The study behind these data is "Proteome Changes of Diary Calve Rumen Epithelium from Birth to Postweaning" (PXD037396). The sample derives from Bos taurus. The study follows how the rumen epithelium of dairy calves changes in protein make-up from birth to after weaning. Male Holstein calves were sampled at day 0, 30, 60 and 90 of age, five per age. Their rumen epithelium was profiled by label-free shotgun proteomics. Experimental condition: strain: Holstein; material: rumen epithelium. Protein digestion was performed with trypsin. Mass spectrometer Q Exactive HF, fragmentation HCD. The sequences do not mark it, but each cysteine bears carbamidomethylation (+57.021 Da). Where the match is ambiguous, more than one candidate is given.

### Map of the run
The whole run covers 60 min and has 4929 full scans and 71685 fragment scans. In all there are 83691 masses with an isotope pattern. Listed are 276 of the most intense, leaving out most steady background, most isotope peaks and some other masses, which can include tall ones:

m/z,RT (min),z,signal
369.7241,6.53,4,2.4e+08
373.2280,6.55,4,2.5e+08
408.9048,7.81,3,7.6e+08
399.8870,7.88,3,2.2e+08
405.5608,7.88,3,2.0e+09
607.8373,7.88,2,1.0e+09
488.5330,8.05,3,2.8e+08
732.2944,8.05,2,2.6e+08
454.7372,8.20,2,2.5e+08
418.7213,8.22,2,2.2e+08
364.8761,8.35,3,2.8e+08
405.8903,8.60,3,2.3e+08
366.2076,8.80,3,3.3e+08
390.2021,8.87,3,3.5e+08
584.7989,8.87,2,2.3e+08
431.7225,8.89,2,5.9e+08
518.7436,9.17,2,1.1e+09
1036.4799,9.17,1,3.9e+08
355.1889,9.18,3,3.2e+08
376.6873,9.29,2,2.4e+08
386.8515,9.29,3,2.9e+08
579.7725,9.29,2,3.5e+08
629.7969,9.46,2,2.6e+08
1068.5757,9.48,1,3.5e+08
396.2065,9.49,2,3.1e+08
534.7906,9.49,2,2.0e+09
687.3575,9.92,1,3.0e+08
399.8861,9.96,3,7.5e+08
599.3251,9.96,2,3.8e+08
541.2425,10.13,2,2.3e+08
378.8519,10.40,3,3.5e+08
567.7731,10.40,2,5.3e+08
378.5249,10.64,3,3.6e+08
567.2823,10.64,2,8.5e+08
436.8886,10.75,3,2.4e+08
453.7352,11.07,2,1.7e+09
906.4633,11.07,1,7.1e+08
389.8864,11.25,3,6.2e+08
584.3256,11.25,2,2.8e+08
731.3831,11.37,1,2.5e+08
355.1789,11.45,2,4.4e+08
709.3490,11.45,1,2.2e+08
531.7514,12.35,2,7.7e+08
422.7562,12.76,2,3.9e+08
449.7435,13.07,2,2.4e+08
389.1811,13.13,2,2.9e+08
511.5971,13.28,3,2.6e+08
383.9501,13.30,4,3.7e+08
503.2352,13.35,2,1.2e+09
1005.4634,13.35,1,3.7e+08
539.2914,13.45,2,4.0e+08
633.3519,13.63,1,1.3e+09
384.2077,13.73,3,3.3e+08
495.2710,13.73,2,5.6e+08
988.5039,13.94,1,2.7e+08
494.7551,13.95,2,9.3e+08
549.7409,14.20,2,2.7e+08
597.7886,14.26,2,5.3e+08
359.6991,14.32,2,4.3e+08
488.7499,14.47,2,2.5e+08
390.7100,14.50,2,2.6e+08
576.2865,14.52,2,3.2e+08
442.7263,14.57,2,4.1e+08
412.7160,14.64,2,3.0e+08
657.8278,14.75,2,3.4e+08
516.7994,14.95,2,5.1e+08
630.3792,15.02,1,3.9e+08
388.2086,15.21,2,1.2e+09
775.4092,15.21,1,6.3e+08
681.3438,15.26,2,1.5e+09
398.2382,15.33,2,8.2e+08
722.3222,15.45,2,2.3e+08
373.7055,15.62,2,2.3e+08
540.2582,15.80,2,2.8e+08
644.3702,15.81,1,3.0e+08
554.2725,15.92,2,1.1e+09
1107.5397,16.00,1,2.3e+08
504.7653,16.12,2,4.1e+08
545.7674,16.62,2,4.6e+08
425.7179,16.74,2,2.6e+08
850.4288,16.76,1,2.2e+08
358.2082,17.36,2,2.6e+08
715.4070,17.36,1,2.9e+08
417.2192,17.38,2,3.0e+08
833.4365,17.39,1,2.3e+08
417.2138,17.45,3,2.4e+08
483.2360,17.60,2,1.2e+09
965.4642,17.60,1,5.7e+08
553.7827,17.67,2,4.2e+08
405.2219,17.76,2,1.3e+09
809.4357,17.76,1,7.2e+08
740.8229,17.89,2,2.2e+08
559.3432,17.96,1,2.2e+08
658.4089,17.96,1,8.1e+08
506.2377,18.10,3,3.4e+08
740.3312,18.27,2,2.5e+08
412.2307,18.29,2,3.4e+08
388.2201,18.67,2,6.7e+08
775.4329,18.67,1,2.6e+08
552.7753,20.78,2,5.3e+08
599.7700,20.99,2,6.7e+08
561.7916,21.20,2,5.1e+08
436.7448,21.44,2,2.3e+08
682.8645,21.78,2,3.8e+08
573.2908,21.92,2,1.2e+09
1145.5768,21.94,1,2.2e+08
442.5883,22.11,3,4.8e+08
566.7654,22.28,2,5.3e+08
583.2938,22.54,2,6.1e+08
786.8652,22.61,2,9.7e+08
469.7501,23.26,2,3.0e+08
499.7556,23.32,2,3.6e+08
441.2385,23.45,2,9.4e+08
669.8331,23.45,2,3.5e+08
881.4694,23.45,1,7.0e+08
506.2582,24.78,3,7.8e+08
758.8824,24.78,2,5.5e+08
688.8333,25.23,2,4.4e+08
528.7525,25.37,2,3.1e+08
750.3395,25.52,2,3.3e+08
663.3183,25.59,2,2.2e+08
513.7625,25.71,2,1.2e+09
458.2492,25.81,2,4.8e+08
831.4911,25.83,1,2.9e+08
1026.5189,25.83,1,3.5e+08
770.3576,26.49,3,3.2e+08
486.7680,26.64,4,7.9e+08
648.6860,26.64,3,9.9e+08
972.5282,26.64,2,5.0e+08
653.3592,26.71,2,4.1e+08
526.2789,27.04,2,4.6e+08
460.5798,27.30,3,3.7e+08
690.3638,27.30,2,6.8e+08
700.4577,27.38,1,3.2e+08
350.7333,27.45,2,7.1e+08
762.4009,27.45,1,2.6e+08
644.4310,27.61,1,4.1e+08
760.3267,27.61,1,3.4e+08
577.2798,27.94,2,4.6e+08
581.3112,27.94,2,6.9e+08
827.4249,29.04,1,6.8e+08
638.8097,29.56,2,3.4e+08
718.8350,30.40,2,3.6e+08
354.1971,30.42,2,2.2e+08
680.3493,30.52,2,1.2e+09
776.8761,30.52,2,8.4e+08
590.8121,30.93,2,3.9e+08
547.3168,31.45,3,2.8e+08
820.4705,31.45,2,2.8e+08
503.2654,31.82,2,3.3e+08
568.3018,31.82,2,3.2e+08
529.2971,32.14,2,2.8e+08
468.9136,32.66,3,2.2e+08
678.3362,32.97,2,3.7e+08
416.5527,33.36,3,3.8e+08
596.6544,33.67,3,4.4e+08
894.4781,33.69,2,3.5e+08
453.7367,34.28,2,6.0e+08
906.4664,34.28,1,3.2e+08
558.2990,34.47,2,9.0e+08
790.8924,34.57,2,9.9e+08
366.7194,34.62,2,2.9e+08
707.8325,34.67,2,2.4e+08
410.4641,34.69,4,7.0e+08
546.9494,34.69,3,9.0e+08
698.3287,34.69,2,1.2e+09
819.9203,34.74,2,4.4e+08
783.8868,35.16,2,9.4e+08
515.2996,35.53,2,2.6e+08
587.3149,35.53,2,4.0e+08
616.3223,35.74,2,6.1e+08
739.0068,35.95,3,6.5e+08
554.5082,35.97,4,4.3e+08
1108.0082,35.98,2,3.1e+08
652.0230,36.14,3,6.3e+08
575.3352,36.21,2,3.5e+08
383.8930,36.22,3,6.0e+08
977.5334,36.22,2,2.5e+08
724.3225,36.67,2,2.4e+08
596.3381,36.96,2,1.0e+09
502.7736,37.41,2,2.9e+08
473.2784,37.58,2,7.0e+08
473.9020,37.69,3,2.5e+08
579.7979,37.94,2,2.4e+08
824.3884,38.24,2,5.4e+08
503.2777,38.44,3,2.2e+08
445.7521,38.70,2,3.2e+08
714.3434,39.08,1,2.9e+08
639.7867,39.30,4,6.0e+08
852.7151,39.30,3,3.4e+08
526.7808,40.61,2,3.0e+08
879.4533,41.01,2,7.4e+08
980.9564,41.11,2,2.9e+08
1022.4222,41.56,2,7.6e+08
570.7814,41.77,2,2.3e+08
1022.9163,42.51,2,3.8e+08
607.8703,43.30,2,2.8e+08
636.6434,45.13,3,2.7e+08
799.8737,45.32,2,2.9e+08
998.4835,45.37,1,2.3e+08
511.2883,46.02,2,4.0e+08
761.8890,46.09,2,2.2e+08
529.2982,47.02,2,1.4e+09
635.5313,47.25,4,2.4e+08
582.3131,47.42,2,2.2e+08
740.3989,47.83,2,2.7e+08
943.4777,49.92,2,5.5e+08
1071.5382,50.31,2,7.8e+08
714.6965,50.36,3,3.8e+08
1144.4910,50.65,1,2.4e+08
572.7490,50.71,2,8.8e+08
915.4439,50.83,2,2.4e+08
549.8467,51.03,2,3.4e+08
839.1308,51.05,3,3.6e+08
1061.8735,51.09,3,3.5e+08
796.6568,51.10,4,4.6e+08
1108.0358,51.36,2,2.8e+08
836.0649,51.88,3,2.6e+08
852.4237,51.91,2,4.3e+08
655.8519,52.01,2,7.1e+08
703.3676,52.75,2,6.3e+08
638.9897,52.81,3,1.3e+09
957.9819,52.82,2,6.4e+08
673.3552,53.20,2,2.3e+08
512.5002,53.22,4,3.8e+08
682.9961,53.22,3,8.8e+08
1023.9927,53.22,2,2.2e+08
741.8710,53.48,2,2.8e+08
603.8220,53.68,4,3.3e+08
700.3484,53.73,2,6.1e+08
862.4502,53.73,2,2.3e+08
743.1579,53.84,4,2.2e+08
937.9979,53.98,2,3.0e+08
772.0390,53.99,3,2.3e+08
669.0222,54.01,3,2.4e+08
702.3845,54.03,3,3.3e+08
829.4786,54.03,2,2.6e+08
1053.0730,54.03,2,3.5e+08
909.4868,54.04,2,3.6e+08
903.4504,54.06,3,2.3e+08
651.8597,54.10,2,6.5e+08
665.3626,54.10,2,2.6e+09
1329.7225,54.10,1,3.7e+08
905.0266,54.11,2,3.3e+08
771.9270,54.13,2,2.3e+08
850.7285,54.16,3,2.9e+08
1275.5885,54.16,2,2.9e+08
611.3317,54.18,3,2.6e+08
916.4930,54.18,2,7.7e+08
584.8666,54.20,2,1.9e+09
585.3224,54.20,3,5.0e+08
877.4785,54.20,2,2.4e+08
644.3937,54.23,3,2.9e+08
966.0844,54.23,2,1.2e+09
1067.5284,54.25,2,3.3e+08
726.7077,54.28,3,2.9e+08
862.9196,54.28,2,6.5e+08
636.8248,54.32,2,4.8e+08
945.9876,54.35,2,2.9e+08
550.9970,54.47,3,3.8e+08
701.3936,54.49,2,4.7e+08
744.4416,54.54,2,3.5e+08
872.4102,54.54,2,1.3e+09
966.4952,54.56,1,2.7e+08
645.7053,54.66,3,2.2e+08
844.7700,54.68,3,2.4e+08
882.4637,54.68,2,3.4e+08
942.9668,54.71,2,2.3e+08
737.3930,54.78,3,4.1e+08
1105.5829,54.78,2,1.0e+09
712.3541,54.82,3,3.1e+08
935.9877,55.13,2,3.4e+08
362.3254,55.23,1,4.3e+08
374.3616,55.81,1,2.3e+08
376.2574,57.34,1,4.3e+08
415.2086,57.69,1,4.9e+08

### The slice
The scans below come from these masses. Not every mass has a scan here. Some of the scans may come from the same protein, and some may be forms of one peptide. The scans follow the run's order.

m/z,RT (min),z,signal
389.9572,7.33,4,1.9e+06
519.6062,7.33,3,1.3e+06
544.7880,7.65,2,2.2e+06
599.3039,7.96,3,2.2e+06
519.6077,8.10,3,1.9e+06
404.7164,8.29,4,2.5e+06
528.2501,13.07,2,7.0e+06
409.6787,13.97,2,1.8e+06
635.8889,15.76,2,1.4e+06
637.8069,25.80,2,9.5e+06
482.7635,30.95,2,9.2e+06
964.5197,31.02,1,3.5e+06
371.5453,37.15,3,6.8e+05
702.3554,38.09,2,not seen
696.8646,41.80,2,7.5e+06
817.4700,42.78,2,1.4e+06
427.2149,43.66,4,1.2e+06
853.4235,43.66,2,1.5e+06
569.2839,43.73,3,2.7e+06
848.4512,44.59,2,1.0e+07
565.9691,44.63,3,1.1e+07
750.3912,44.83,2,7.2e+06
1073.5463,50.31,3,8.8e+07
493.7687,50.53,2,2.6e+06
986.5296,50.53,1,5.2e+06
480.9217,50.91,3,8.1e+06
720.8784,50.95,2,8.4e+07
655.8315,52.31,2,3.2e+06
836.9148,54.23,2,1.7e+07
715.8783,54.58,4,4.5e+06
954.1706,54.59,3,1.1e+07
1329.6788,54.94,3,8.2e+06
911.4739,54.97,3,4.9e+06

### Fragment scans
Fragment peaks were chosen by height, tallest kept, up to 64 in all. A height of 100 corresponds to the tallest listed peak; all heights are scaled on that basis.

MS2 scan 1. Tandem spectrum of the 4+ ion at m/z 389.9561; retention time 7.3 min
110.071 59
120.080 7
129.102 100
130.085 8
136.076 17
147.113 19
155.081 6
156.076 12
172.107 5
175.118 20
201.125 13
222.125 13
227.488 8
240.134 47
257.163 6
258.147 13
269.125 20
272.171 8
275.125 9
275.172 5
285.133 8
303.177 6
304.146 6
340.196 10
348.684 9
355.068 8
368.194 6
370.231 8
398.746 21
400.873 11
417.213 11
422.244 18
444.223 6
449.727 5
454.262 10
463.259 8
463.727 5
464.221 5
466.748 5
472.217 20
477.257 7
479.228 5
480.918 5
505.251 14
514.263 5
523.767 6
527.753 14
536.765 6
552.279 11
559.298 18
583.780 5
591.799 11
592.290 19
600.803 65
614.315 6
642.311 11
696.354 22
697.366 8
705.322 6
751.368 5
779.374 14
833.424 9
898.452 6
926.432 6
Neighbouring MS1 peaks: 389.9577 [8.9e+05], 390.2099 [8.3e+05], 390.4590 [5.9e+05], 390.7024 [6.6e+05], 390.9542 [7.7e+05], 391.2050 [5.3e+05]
Peptide: VEKPGNVHHHFQK
Reliability: 99%
Source protein: a variant or close relative of Serpin domain-containing protein (LOC786410, F1MMS7)
Peaks accounted for:
immonium H 110.071
immonium F 120.080
y1-H2O 129.102
y1-NH3 130.085
y1 147.113
a2 201.125
y2-H2O 257.163
y2-NH3 258.147
internal PGN 269.125
y2 275.172
y5++ 348.684
internal PGNV 368.194
y10+++ 400.873
y6++ 417.213
y3 422.244
b4 454.262
y7++ 466.748
internal PGNVH 505.251
y8++ 523.767
y9++ 552.279
y4 559.298
y10-NH3++ 592.290
y10++ 600.803
internal PGNVHH 642.311
y5 696.354
y6 833.424

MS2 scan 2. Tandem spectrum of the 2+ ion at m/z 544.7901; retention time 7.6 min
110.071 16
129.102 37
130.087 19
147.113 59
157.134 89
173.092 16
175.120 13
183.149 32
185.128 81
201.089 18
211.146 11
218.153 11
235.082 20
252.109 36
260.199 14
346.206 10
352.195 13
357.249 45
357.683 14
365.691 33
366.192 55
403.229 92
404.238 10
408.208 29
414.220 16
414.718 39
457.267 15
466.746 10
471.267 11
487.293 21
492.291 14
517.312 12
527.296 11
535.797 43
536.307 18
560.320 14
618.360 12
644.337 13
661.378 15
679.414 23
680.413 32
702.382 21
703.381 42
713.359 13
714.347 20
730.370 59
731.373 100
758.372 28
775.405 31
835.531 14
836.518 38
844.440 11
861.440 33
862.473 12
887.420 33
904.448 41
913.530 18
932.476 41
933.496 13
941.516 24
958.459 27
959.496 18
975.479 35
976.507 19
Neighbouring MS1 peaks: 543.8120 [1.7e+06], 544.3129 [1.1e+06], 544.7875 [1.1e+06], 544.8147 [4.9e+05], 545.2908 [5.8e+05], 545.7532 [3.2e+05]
Peptide: IAENTR(+0.98)GGAAK
Reliability: 90%
Source protein: Serpin domain-containing protein (LOC786410, F1MMS7)
Peaks accounted for:
y1-H2O 129.102
y1-NH3 130.087
y1 147.113
a2 157.134
b2 185.128
y2 218.153
y4 346.206
y5 403.229
y6 560.320
y7-NH3 644.337
y8-NH3 758.372
y8 775.405
y9-NH3 887.420
y9 904.448
y10-NH3 958.459
y10 975.479

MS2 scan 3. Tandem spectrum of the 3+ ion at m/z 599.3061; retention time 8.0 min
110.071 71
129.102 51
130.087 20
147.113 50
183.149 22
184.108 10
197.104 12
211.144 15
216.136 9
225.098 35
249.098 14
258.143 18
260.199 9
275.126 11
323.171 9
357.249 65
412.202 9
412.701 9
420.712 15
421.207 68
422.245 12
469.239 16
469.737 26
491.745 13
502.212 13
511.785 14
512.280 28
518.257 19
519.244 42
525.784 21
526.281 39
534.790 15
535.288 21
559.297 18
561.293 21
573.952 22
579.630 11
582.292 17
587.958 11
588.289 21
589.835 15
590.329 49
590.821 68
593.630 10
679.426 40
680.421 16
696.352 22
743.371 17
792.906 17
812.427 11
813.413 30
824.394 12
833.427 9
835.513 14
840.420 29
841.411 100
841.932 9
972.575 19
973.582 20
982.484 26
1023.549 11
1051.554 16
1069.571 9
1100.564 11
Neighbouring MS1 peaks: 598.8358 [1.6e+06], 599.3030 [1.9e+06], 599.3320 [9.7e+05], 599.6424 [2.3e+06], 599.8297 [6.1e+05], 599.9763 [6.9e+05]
Peptide: NPVERPGNVHHHFQK
Reliability: 99%
Source protein: a variant or close relative of Serpin domain-containing protein (LOC786410, F1MMS7)
Peaks accounted for:
immonium H 110.071
y1-H2O 129.102
y1-NH3 130.087
y1 147.113
a2 184.108
y2-NH3 258.143
y3 422.245
y4 559.297
y14+++ 561.293
p-NH3+++ 593.630
y5 696.352
y12++ 743.371
y13++ 792.906
y6 833.427
b10 1100.564

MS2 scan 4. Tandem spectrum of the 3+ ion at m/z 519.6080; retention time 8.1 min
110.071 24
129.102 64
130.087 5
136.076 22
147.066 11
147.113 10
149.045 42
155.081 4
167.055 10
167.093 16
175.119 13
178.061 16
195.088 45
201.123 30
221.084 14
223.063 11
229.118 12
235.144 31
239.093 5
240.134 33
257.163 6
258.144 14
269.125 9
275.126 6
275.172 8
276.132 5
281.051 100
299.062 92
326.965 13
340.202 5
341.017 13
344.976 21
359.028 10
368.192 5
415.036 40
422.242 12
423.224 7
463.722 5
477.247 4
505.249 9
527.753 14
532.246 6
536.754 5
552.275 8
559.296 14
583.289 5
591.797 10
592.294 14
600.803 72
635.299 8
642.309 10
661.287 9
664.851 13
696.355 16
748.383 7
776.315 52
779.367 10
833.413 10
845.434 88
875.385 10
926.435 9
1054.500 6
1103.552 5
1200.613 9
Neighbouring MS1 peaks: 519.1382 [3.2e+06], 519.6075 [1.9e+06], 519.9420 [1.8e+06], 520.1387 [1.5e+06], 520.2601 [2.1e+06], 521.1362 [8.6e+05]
The same neutral mass as scan 1, at another charge. Shared peaks include scan 1's y1, y2, y3, y4, y5, y6, y9++ and y10++.
Peptide: VEKPGNVHHHFQK
Reliability: 99%
Source protein: a variant or close relative of Serpin domain-containing protein (LOC786410, F1MMS7)
Peaks accounted for:
immonium H 110.071
y1-H2O 129.102
y1-NH3 130.087
y1 147.113
a2 201.123
b2 229.118
y2-H2O 257.163
y2-NH3 258.144
internal PGN 269.125
y2 275.172
internal PGNV 368.192
y3 422.242
internal PGNVH 505.249
y9++ 552.275
y4 559.296
y10-NH3++ 592.294
y10++ 600.803
internal PGNVHH 642.309
y11++ 664.851
y5 696.355
y6 833.413
y9 1103.552
y10 1200.613

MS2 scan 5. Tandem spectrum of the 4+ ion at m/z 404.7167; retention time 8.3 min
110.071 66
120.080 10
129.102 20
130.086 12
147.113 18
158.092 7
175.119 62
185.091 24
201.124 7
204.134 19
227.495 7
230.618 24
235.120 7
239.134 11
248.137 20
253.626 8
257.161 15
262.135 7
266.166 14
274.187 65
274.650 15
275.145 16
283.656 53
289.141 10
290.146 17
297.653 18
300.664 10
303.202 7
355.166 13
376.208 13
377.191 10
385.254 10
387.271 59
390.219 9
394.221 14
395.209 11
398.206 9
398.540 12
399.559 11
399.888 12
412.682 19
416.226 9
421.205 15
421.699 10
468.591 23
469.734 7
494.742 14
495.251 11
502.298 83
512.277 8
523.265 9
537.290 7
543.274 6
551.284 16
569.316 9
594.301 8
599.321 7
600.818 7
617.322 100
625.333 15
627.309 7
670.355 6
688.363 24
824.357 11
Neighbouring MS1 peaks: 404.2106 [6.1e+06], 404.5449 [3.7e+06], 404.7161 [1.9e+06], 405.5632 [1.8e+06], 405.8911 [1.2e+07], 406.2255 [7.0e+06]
Peptide: YKTLTDHEPSGIVR
Reliability: 60%
Not ruled out: KGQVEGEVDLVGMVR 15%
Source protein: Phospholipid phosphatase-related protein type 4 (PLPPR4, F1MJ26), if the peptide is right
Peaks accounted for (first sequence):
immonium H 110.071
y1-NH3 158.092
y1 175.119
y2-NH3 257.161
y5++ 266.166
y2 274.187
y3 387.271
b8++ 494.742
b9++ 543.274

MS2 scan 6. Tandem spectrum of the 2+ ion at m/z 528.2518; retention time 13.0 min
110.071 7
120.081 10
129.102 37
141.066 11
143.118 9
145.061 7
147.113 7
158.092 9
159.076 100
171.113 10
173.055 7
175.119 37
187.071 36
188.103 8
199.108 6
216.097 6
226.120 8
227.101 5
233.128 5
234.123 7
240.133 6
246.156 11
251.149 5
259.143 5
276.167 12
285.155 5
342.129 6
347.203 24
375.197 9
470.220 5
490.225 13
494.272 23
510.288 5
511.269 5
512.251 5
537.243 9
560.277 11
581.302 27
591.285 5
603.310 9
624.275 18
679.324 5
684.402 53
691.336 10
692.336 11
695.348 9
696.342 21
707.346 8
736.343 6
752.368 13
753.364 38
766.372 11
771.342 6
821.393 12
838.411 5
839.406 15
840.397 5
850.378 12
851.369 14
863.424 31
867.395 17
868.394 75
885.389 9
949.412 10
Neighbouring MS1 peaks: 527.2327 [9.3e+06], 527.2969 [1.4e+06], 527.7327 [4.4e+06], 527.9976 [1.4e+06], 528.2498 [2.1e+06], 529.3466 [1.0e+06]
Peptide: VANFSGM(+15.99)TGR
Reliability: 90%
Source protein: a variant or close relative of Serpin domain-containing protein (LOC786410, F1MMS7)
Peaks accounted for:
immonium F 120.081
a2 143.118
y1-NH3 158.092
b2 171.113
y1 175.119
b3 285.155
y5 537.243
y6-CH4SO 560.277
y6 624.275
y7-CH4SO 707.346
y7 771.342
y8-CH4SO 821.393
y8 885.389

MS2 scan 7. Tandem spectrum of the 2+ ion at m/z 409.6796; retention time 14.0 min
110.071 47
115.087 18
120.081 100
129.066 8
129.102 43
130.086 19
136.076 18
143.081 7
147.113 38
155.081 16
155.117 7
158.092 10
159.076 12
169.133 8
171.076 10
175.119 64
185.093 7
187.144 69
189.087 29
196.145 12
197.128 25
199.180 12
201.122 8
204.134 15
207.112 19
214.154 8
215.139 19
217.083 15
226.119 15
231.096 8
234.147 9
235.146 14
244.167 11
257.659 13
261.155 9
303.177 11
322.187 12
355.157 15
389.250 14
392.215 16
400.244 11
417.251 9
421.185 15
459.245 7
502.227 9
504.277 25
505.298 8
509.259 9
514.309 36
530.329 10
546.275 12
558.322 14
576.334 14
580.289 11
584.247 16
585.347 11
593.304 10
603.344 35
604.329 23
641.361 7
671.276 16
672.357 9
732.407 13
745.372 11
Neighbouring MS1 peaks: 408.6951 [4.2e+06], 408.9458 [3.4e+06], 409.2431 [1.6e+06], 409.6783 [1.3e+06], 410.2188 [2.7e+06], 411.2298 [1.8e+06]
Peptide: FSYGGCK
Reliability: 99%
Source protein: Protein AMBP (AMBP, P00978)
Peaks accounted for:
immonium F 120.081
y1-H2O 129.102
y1-NH3 130.086
immonium Y 136.076
y1 147.113
a2 207.112
y4 421.185
y5 584.247
y6 671.276

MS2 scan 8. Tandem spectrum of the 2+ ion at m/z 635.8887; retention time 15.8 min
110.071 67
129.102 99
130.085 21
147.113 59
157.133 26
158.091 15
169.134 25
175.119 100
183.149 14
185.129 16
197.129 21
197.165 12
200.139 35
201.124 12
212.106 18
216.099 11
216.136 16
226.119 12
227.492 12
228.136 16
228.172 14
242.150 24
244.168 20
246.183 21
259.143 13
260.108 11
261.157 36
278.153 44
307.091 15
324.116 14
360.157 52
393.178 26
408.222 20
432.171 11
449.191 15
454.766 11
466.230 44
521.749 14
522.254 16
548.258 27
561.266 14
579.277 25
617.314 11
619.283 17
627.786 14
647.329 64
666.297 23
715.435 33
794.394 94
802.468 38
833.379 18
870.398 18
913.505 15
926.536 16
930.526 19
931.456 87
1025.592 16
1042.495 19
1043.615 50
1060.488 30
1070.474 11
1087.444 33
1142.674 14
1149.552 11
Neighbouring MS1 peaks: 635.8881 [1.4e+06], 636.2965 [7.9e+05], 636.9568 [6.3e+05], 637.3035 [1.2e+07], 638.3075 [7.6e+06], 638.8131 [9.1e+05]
Peptide: KVLQSPATTVVK
Reliability: 99%
Source protein: Polyribonucleotide nucleotidyltransferase 1, mitochondrial (PNPT1, A0AAA9T7E7)
Peaks accounted for:
y1-H2O 129.102
y1-NH3 130.085
y1 147.113
b2 228.172
y2 246.183
b9-H2O++ 454.766
y7 715.435
y8 802.468
y9-NH3 913.505
b9 926.536
y9 930.526
b10 1025.592
y10 1043.615
y11 1142.674

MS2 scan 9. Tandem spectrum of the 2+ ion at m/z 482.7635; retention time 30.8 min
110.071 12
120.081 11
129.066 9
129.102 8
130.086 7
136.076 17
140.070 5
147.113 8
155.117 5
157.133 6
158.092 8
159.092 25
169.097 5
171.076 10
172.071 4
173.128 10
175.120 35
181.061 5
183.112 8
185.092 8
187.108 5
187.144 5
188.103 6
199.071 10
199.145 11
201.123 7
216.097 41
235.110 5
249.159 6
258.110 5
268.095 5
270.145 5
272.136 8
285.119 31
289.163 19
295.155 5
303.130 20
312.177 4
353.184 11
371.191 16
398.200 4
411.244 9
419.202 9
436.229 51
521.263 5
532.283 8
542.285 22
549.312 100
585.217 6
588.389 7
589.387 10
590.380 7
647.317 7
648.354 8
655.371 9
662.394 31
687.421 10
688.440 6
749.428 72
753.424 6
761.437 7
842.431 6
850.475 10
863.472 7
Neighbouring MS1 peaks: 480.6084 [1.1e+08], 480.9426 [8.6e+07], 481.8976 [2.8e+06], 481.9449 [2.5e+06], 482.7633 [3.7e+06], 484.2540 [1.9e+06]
Peptide: TNSILFGGR
Reliability: 99%
Source protein: a variant or close relative of Serpin domain-containing protein (LOC786410, F1MMS7)
Peaks accounted for:
immonium F 120.081
y1-NH3 158.092
internal SI-CO 173.128
y1 175.120
internal SI-H2O 183.112
a2 188.103
b2-NH3 199.071
internal SI 201.123
b2 216.097
y3-NH3 272.136
b3-H2O 285.119
y3 289.163
b3 303.130
b4-H2O 398.200
y4-NH3 419.202
y4 436.229
y5-NH3 532.283
y5 549.312
y6 662.394
y7 749.428
y8 863.472

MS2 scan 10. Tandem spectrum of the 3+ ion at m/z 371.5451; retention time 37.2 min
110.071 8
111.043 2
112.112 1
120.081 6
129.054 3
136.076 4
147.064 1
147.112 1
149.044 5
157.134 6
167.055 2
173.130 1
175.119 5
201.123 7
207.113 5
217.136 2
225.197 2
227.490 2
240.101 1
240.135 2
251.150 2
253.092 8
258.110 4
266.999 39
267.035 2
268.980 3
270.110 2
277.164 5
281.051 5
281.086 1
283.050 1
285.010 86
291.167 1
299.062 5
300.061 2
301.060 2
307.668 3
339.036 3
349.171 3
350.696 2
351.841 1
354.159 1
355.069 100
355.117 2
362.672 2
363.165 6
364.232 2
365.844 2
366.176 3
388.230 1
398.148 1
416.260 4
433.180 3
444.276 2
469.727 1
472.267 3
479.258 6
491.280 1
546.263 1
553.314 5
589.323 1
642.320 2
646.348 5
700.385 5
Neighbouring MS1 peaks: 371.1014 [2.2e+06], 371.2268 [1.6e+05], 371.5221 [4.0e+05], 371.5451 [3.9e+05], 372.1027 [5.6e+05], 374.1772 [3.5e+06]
Peptide: AIDLFHQIR
Reliability: 40%
Source protein: Serpin domain-containing protein (LOC786410, F1MMS7), if the peptide is right
Peaks accounted for:
immonium H 110.071
immonium F 120.081
a2 157.134
y1 175.119
y4++ 277.164
y5++ 350.696
y3 416.260
y4 553.314
y5 700.385

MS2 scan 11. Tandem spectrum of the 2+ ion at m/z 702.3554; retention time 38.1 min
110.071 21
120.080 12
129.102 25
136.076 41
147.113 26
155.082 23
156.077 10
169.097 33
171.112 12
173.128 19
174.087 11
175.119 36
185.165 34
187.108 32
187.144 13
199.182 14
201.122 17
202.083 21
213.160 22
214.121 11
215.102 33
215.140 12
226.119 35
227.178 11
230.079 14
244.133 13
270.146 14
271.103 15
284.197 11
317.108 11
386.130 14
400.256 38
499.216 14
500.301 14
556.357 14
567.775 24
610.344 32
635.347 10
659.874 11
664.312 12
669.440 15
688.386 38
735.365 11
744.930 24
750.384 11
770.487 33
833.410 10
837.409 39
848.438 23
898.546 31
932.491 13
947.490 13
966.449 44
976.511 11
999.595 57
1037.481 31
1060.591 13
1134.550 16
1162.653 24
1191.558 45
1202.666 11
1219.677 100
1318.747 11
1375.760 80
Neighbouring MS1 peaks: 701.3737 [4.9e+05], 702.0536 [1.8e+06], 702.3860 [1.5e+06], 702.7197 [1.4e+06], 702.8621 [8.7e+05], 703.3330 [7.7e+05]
Peptide: VLGPAESDEFLAR
Reliability: 90%
Source protein: Ubiquitin protein ligase E3 component n-recognin 4 (UBR4, A0AAA9TU63)
Peaks accounted for:
immonium F 120.080
y1 175.119
a2 185.165
b2 213.160
internal GPA 226.119
y10++ 567.775
y5 635.347
y6 750.384
y7 837.409
y8 966.449
y9 1037.481
y10 1134.550
y11 1191.558

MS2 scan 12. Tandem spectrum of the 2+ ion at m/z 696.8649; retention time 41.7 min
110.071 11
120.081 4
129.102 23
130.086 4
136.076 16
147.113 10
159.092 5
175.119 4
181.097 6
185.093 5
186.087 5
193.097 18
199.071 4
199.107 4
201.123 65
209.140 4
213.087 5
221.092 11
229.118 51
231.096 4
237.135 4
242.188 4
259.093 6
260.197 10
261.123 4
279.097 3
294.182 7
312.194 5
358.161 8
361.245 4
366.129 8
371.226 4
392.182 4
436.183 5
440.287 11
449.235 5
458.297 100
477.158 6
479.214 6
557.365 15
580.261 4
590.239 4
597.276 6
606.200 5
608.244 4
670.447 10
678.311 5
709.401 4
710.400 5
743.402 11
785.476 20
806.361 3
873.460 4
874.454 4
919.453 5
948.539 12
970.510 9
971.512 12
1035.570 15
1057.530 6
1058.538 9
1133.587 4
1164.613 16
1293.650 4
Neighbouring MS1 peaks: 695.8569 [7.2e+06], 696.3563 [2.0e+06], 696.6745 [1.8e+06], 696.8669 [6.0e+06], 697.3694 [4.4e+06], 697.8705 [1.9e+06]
Peptide: VEESYDLVPTLK
Reliability: 99%
Source protein: a variant or close relative of Serpin domain-containing protein (LOC786410, F1MMS7)
Peaks accounted for:
y1-H2O 129.102
y1-NH3 130.086
immonium Y 136.076
y1 147.113
internal PT-H2O 181.097
internal PT 199.107
a2 201.123
b2 229.118
internal EE-CO 231.096
internal EE 259.093
y2 260.197
internal YD 279.097
internal PTL-H2O 294.182
internal PTL 312.194
b3 358.161
y3 361.245
internal SYD 366.129
internal YDL 392.182
y4-H2O 440.287
y4 458.297
internal SYDL 479.214
y5 557.365
b5-H2O 590.239
y6 670.447
y7 785.476
y8 948.539
y9 1035.570
y10 1164.613
y11 1293.650
Probably mixed in: LKEADEMHTLLQLECEK (3+, m/z 696.34): b2 242.188, b3 371.226, y3 436.183, y5 678.311, y7 919.453, y9 1133.587

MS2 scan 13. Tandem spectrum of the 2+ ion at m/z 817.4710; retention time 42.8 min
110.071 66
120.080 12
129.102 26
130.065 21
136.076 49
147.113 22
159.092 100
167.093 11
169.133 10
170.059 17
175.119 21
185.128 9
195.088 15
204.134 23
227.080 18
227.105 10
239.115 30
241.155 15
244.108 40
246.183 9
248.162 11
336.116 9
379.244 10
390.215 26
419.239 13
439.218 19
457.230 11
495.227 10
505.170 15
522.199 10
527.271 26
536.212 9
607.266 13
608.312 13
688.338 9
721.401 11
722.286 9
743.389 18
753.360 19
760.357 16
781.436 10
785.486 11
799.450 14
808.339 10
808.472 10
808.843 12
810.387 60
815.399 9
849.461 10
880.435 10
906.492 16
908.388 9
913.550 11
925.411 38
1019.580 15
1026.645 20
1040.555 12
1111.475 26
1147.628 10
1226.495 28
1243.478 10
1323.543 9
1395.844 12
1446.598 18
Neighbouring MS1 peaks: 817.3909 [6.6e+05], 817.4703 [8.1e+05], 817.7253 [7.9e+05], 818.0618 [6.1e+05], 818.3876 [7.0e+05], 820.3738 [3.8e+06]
Peptide: HTQQIIQGIQQLVK
Reliability: 99%
Source protein: Polyribonucleotide nucleotidyltransferase 1, mitochondrial (PNPT1, A0AAA9T7E7)
Peaks accounted for:
immonium H 110.071
y1-H2O 129.102
y1 147.113
b2 239.115
y2 246.183
b4 495.227
b5 608.312
b6 721.401
y7 785.486
p-H2O++ 808.472
b7 849.461
b8 906.492
y8 913.550
b9 1019.580
y9 1026.645
b10 1147.628
y12 1395.844

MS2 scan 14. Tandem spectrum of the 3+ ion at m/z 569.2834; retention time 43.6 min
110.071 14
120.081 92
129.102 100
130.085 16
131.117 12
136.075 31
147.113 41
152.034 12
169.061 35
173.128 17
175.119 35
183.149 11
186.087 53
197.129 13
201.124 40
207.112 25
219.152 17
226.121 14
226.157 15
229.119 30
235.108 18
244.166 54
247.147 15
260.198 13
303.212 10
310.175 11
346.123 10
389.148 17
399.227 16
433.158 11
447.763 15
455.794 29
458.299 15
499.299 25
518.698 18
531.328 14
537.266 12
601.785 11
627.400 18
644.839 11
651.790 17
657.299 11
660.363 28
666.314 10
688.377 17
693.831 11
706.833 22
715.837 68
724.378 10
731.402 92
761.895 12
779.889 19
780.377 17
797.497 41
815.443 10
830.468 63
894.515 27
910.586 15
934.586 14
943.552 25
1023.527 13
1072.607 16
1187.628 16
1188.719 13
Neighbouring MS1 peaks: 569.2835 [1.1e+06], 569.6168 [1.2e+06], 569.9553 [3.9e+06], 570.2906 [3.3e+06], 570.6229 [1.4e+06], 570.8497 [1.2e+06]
Against scan 12, the neutral mass is about 313.11 Da heavier. Recurring here: that scan's y1, y2 and y4.
Peptide: FKVEESYDLVPTLK with a calcium ion in place of two protons (+37.947 Da) (unlocalised)
Reliability: 90%
Source protein: a variant or close relative of Serpin domain-containing protein (LOC786410, F1MMS7)
Peaks accounted for:
immonium F 120.081
y1-H2O 129.102
y1-NH3 130.085
immonium Y 136.075
y1 147.113
y2 260.198
internal EES 346.123
y4 458.299
b8++ 518.698
y9++ 537.266
y10++ 601.785
y11-H2O++ 657.299
y11++ 666.314
y12-H2O++ 706.833
y12++ 715.837
y13++ 779.889
b13++ 780.377

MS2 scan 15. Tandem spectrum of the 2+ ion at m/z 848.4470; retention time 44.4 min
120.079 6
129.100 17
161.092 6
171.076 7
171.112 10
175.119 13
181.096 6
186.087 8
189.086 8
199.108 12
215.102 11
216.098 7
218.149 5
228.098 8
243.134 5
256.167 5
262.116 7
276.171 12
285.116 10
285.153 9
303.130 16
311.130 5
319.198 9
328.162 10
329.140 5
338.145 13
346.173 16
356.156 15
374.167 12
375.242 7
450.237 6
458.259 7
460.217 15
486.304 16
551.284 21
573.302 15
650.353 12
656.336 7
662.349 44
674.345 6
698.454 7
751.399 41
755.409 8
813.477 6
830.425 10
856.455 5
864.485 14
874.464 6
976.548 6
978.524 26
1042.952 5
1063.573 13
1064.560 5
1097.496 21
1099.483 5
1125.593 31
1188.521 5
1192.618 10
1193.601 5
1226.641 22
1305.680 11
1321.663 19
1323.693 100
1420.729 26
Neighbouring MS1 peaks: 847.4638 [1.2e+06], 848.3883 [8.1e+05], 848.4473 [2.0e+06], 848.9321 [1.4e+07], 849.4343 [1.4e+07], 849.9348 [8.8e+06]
Peptide: FKVEESYDLVPTLR
Reliability: 99%
Source protein: a variant or close relative of Serpin domain-containing protein (LOC786410, F1MMS7)
Peaks accounted for:
immonium F 120.079
y1 175.119
b2 276.171
b3 375.242
y4 486.304
y6 698.454
y7 813.477
y8 976.548
y9 1063.573
y10 1192.618
y11 1321.663
y12 1420.729
Probably mixed in: STGGAPTFNITVTMTAK (2+, m/z 848.93): b2 189.086, y2 218.149, b4 303.130, y3 319.198, b5 374.167, y4 450.237, y5 551.284, y6 650.353, y7 751.399, y8 864.485, y9 978.524, y10 1125.593, y11 1226.641, y12 1323.693

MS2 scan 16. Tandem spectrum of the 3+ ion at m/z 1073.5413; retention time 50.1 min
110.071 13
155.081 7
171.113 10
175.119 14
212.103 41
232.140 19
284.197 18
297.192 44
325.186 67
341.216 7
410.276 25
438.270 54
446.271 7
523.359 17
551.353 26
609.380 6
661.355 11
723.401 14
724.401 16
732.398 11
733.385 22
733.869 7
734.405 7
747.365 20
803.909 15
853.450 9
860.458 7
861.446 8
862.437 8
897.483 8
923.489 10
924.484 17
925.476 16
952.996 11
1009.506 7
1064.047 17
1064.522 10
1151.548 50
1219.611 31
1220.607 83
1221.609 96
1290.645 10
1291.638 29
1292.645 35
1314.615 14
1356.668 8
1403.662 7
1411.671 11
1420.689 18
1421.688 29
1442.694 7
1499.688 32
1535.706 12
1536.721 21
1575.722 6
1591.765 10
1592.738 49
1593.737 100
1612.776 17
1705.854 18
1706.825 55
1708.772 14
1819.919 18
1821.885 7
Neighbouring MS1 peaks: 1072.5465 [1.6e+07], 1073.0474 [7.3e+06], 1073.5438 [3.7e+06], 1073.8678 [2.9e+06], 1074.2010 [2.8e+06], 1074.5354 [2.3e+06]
Peptide: VALLGGSHGGFLSCHLIGQYPETYGACVVR
Reliability: 90%
Source protein: Acylamino-acid-releasing enzyme (APEH, P80227)
Peaks accounted for:
immonium H 110.071
b2 171.113
y1 175.119
b3 284.197
y6 661.355
b15++ 747.365
b16++ 803.909
b17++ 860.458
b19++ 952.996
y10 1151.548
y11 1314.615
b14 1356.668
y26++ 1411.671
y12 1442.694
y13 1499.688
y14 1612.776

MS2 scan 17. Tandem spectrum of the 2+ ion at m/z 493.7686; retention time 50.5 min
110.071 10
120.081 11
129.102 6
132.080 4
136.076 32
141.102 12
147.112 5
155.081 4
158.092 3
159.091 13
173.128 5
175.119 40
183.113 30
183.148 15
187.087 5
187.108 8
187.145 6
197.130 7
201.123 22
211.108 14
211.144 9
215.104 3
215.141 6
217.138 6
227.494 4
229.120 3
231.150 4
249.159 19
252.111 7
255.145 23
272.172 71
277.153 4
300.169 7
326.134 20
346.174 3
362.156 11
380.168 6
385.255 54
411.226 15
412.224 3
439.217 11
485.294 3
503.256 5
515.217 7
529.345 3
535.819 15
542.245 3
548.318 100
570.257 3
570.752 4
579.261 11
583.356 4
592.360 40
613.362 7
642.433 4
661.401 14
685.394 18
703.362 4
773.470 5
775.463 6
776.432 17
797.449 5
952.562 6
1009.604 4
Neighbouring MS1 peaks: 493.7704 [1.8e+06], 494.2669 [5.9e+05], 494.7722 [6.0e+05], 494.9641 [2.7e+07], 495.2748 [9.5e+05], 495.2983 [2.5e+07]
Peptide: (-17.03)-QVDLYLPR
Reliability: 99%
Source protein: a variant or close relative of Serpin domain-containing protein (LOC786410, F1MMS7)
Peaks accounted for:
immonium Y 136.076
y1-NH3 158.092
y1 175.119
a2 183.113
internal LP-CO 183.148
internal VD-CO 187.108
internal DL-CO 201.123
b2 211.108
internal LP 211.144
internal VD 215.104
internal DL 229.120
internal LY-CO 249.159
y2-NH3 255.145
y2 272.172
internal LY 277.153
b3 326.134
y3 385.255
a4 411.226
b4 439.217
y4 548.318
y5 661.401
y6 776.432

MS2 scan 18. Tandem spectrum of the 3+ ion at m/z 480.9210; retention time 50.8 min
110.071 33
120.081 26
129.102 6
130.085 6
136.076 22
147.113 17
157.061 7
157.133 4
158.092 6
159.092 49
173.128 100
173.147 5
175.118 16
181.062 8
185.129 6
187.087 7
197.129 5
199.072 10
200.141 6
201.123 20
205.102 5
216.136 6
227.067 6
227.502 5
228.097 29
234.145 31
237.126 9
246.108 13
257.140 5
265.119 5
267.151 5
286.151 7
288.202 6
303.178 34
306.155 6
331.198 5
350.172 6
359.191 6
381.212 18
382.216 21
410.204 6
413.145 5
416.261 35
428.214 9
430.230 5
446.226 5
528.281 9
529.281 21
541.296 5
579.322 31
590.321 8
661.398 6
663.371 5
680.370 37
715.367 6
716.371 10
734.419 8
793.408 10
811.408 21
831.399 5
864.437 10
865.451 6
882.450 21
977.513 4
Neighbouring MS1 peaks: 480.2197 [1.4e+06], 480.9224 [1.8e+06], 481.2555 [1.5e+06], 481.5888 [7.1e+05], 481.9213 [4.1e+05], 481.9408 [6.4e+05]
Peptide: SISSALAMTYLGAR
Reliability: 99%
Source protein: Serpin domain-containing protein (LOC786410, F1MMS7)
Peaks accounted for:
immonium Y 136.076
internal AL-CO 157.133
y1-NH3 158.092
a2 173.128
y1 175.118
internal AL 185.129
b2 201.123
internal SSA-H2O 228.097
internal SSA 246.108
internal TY 265.119
y3-NH3 286.151
y3 303.178
internal ISSA 359.191
y4 416.261
b5-H2O 428.214
b5 446.226
b6-H2O 541.296
y5 579.322
y6 680.370
y7 811.408
y8-H2O 864.437
y8 882.450
y9-H2O 977.513

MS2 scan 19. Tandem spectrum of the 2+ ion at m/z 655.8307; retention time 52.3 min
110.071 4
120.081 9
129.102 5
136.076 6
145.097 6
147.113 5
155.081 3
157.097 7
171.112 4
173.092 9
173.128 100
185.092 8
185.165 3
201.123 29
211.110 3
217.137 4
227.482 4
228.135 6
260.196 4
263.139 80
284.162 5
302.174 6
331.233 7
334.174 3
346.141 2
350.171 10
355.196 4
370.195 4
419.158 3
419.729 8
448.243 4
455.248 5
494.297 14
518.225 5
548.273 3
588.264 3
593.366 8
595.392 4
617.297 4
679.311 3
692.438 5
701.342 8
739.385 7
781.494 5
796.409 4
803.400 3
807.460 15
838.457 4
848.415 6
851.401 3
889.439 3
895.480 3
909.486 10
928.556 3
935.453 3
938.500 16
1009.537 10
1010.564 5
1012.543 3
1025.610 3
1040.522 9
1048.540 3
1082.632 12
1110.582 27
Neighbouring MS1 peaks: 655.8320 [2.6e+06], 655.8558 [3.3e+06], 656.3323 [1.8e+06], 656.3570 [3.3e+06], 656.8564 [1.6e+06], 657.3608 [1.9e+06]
Peptide: SEKENIFLSPF
Reliability: 98%
Source protein: Serpin domain-containing protein (LOC786410, F1MMS7)
Peaks accounted for:
immonium F 120.081
y2 263.139
y3 350.171
b5 588.264
b6 701.342
b7 848.415
b9 1048.540

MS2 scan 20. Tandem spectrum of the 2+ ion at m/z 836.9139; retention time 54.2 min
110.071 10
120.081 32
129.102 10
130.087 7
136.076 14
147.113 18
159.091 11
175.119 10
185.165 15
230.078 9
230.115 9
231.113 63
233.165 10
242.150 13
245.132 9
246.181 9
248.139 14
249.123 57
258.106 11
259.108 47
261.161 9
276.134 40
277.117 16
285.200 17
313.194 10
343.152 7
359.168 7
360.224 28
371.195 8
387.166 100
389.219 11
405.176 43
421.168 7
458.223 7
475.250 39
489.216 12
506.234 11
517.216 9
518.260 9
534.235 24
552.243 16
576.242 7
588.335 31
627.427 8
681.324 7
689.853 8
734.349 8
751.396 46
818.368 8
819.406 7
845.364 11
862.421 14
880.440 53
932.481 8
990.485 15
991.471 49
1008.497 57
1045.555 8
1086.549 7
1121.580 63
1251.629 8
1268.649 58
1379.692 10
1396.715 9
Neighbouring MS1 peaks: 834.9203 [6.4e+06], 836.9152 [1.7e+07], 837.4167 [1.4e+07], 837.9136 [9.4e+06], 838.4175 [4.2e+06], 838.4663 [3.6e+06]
Peptide: EFQFLQEYLDNVK
Reliability: 99%
Source protein: a variant or close relative of Serpin domain-containing protein (LOC786410, F1MMS7)
Peaks accounted for:
immonium F 120.081
y1-H2O 129.102
y1-NH3 130.087
immonium Y 136.076
y1 147.113
internal DN 230.078
internal FL-CO 233.165
internal LQ 242.150
y2 246.181
internal FQ-CO 248.139
a2 249.123
internal QE 258.106
b2-H2O 259.108
internal FL 261.161
internal FQ 276.134
b2 277.117
y3 360.224
internal LQE 371.195
b3-H2O 387.166
internal QFL 389.219
b3 405.176
internal QEY 421.168
y4-NH3 458.223
y4 475.250
internal FLQE 518.260
b4-H2O 534.235
b4 552.243
y5 588.335
y11-H2O++ 689.853
y6 751.396
y7-H2O 862.421
y7 880.440
y8-H2O 990.485
y8-NH3 991.471
y8 1008.497
y9 1121.580
y10-NH3 1251.629
y10 1268.649
y11-NH3 1379.692
y11 1396.715

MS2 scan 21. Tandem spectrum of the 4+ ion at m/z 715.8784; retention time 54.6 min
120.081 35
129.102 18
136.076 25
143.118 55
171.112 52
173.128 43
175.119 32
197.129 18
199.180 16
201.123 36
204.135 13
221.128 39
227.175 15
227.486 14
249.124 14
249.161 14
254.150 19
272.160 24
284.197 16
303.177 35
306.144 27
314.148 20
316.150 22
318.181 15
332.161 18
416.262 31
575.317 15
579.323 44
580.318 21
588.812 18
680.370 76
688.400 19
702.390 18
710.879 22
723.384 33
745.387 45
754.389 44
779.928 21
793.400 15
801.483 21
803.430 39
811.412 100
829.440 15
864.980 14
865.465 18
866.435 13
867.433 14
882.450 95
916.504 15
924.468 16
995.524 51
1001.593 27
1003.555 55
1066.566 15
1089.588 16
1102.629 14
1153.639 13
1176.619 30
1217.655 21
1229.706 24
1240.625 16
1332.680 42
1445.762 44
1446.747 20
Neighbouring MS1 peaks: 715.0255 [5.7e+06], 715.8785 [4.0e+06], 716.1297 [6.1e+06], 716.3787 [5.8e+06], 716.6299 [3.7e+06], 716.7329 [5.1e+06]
Relative to scan 18, this peptide measures about 1419.74 Da heavier. The peaks in common include scan 18's y1, y3, y4, y5, y6, y7 and y8.
Peptide: KSEKENIFLSPFSISSALAMTYLGAR
Reliability: 99%
Source protein: Serpin domain-containing protein (LOC786410, F1MMS7)
Peaks accounted for:
immonium F 120.081
immonium Y 136.076
internal LG-CO 143.118
internal LG 171.112
internal LS-CO 173.128
y1 175.119
internal LS 201.123
internal SAL-H2O 254.150
internal SAL 272.160
y3 303.177
internal SPF-H2O 314.148
internal SPF 332.161
y4 416.262
y5 579.323
b10++ 588.812
y6 680.370
b12++ 710.879
b13-H2O++ 745.387
b13++ 754.389
y7-H2O 793.400
y7 811.412
b7 829.440
y8 882.450
b17-H2O++ 924.468
y9 995.524
y10 1066.566
b9 1089.588
b10 1176.619
y12 1240.625

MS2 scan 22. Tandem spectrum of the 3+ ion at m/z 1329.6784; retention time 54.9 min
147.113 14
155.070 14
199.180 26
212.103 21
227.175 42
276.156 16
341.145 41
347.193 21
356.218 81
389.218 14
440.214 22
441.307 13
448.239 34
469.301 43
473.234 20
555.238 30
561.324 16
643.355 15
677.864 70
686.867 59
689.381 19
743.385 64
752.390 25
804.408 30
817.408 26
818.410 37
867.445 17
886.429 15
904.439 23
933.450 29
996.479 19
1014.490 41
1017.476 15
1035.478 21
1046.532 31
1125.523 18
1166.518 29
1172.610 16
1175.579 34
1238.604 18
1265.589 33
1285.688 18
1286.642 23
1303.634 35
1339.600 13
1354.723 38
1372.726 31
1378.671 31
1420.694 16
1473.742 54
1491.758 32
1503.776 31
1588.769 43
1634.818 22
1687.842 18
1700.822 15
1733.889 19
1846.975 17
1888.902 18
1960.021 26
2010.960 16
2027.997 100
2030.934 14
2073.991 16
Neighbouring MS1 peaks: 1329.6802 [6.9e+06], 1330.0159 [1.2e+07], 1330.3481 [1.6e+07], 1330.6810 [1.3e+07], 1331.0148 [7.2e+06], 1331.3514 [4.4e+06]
Peptide: ILEIPYKGEELSMMVLLPNEVDGLQELEDQLTAEK
Reliability: 99%
Source protein: a variant or close relative of Serpin domain-containing protein (LOC786410, F1MMS7)
Peaks accounted for:
y1 147.113
a2 199.180
internal PN 212.103
b2 227.175
y2 276.156
internal PNE 341.145
y3 347.193
b3 356.218
internal PYK 389.218
internal PNEV 440.214
a4 441.307
y4 448.239
b4 469.301
internal PNEVD 555.238
y5 561.324
b11++ 643.355
b12-H2O++ 677.864
b12++ 686.867
y6 689.381
b13-H2O++ 743.385
b13++ 752.390
y7 804.408
b15++ 867.445
y8 933.450
y18++ 1014.490
y9 1046.532
b10 1172.610
y10 1175.579
y11 1303.634
b12-H2O 1354.723
b12 1372.726
y13 1473.742
b13 1503.776
y14 1588.769
b14 1634.818
y15 1687.842
b15 1733.889
b16 1846.975
y18-NH3 2010.960

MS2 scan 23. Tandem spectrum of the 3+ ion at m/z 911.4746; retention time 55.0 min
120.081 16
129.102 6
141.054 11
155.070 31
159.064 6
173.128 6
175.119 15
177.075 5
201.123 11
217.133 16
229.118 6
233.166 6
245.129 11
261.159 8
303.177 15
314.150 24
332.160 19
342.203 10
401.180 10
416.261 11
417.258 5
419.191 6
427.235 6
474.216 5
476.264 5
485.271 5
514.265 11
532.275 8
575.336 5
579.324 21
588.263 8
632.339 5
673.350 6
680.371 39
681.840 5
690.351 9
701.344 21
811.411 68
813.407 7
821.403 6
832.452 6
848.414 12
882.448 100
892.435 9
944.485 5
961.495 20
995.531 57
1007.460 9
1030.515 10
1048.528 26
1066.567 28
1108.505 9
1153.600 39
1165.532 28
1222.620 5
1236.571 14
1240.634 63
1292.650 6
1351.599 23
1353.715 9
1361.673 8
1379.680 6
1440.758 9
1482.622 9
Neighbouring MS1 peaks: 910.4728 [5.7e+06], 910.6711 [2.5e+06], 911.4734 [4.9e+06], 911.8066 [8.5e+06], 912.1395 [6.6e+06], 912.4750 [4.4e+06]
Compared with scan 21, this peptide measures about 128.08 Da lighter. Shared peaks include scan 21's y4, y5, y6, y7, y8, y9, y10 and y12. Shifted by that mass, divided by the ion's charge: that scan's b7 to 701.344 (b6 here), b9 to 961.495 (b8 here), b10 to 1048.528 (b9 here), b13++ to 690.351 (b12++ here).
Peptide: SEKENIFLSPFSISSALAMTYLGAR
Reliability: 99%
Source protein: Serpin domain-containing protein (LOC786410, F1MMS7)
Peaks accounted for:
immonium F 120.081
internal LS-CO 173.128
y1 175.119
internal LS 201.123
internal PF-CO 217.133
internal IF-CO 233.166
internal PF 245.129
internal IF 261.159
y3 303.177
internal SPF-H2O 314.150
internal SPF 332.160
y4 416.261
internal SPFS 419.191
b4 474.216
internal KENI 485.271
internal PFSIS 532.275
y5 579.324
b5 588.263
a6 673.350
y6 680.371
b12++ 690.351
b6 701.344
y7 811.411
b7 848.414
y8 882.448
b8 961.495
y9 995.531
b9-H2O 1030.515
b9 1048.528
y10 1066.567
y11 1153.600
y12-H2O 1222.620
y12 1240.634
b11 1292.650
y13 1353.715
b12-H2O 1361.673
b12 1379.680
y14 1440.758

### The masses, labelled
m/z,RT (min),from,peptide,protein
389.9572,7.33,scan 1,VEKPGNVHHHFQK,a variant or close relative of Serpin domain-containing protein (F1MMS7)
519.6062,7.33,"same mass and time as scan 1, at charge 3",VEKPGNVHHHFQK,a variant or close relative of Serpin domain-containing protein (F1MMS7)
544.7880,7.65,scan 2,IAENTR(+0.98)GGAAK,Serpin domain-containing protein (F1MMS7)
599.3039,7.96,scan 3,NPVERPGNVHHHFQK,a variant or close relative of Serpin domain-containing protein (F1MMS7)
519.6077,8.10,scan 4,VEKPGNVHHHFQK,a variant or close relative of Serpin domain-containing protein (F1MMS7)
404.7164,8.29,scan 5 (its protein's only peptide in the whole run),YKTLTDHEPSGIVR (uncertain),"PLPPR4, if the peptide is right (rests on one peptide)"
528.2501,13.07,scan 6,VANFSGM(+15.99)TGR,a variant or close relative of Serpin domain-containing protein (F1MMS7)
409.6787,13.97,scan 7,FSYGGCK,AMBP
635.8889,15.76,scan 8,KVLQSPATTVVK,PNPT1
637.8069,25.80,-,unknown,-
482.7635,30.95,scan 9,TNSILFGGR,a variant or close relative of Serpin domain-containing protein (F1MMS7)
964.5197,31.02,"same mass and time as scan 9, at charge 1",TNSILFGGR,a variant or close relative of Serpin domain-containing protein (F1MMS7)
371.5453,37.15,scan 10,AIDLFHQIR (only a guess),"Serpin domain-containing protein (F1MMS7), if the peptide is right"
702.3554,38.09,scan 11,VLGPAESDEFLAR,UBR4
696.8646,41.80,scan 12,VEESYDLVPTLK,a variant or close relative of Serpin domain-containing protein (F1MMS7)
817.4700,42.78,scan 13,HTQQIIQGIQQLVK,PNPT1
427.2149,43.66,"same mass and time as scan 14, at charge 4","FKVEESYDLVPTLK plus a calcium ion in place of two protons (+37.947 Da), site not determined",a variant or close relative of Serpin domain-containing protein (F1MMS7)
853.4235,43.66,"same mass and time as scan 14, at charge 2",FKVEESYDLVPTLK with a calcium ion in place of two protons (+37.947 Da); the site is not settled,a variant or close relative of Serpin domain-containing protein (F1MMS7)
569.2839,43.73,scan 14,"FKVEESYDLVPTLK and a calcium ion in place of two protons (+37.947 Da), position not fixed by the fragments",a variant or close relative of Serpin domain-containing protein (F1MMS7)
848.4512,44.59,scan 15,FKVEESYDLVPTLR,a variant or close relative of Serpin domain-containing protein (F1MMS7)
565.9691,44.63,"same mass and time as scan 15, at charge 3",FKVEESYDLVPTLR,a variant or close relative of Serpin domain-containing protein (F1MMS7)
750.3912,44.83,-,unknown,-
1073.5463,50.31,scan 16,VALLGGSHGGFLSCHLIGQYPETYGACVVR,APEH
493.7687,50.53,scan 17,(-17.03)-QVDLYLPR,a variant or close relative of Serpin domain-containing protein (F1MMS7)
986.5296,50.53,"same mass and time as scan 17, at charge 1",(-17.03)-QVDLYLPR,a variant or close relative of Serpin domain-containing protein (F1MMS7)
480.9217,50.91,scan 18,SISSALAMTYLGAR,Serpin domain-containing protein (F1MMS7)
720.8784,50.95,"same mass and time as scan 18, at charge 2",SISSALAMTYLGAR,Serpin domain-containing protein (F1MMS7)
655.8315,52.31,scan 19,SEKENIFLSPF,Serpin domain-containing protein (F1MMS7)
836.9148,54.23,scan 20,EFQFLQEYLDNVK,a variant or close relative of Serpin domain-containing protein (F1MMS7)
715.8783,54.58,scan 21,KSEKENIFLSPFSISSALAMTYLGAR,Serpin domain-containing protein (F1MMS7)
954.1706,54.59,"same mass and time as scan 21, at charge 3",KSEKENIFLSPFSISSALAMTYLGAR,Serpin domain-containing protein (F1MMS7)
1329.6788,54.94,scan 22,ILEIPYKGEELSMMVLLPNEVDGLQELEDQLTAEK,a variant or close relative of Serpin domain-containing protein (F1MMS7)
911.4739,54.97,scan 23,SEKENIFLSPFSISSALAMTYLGAR,Serpin domain-containing protein (F1MMS7)

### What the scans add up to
- Scans 1, 2, 3, 4, 6, 9, 12, 14, 15, 17, 18, 19, 20, 21, 22 and 23: 15 peptides of Serpin domain-containing protein (LOC786410, F1MMS7) or of its close relatives. Scan 10 may belong here too.
- Scans 8 and 13: 2 peptides of Polyribonucleotide nucleotidyltransferase 1, mitochondrial (PNPT1, A0AAA9T7E7). These scans cover residues 238-251 and 737-748 of its 770 residues.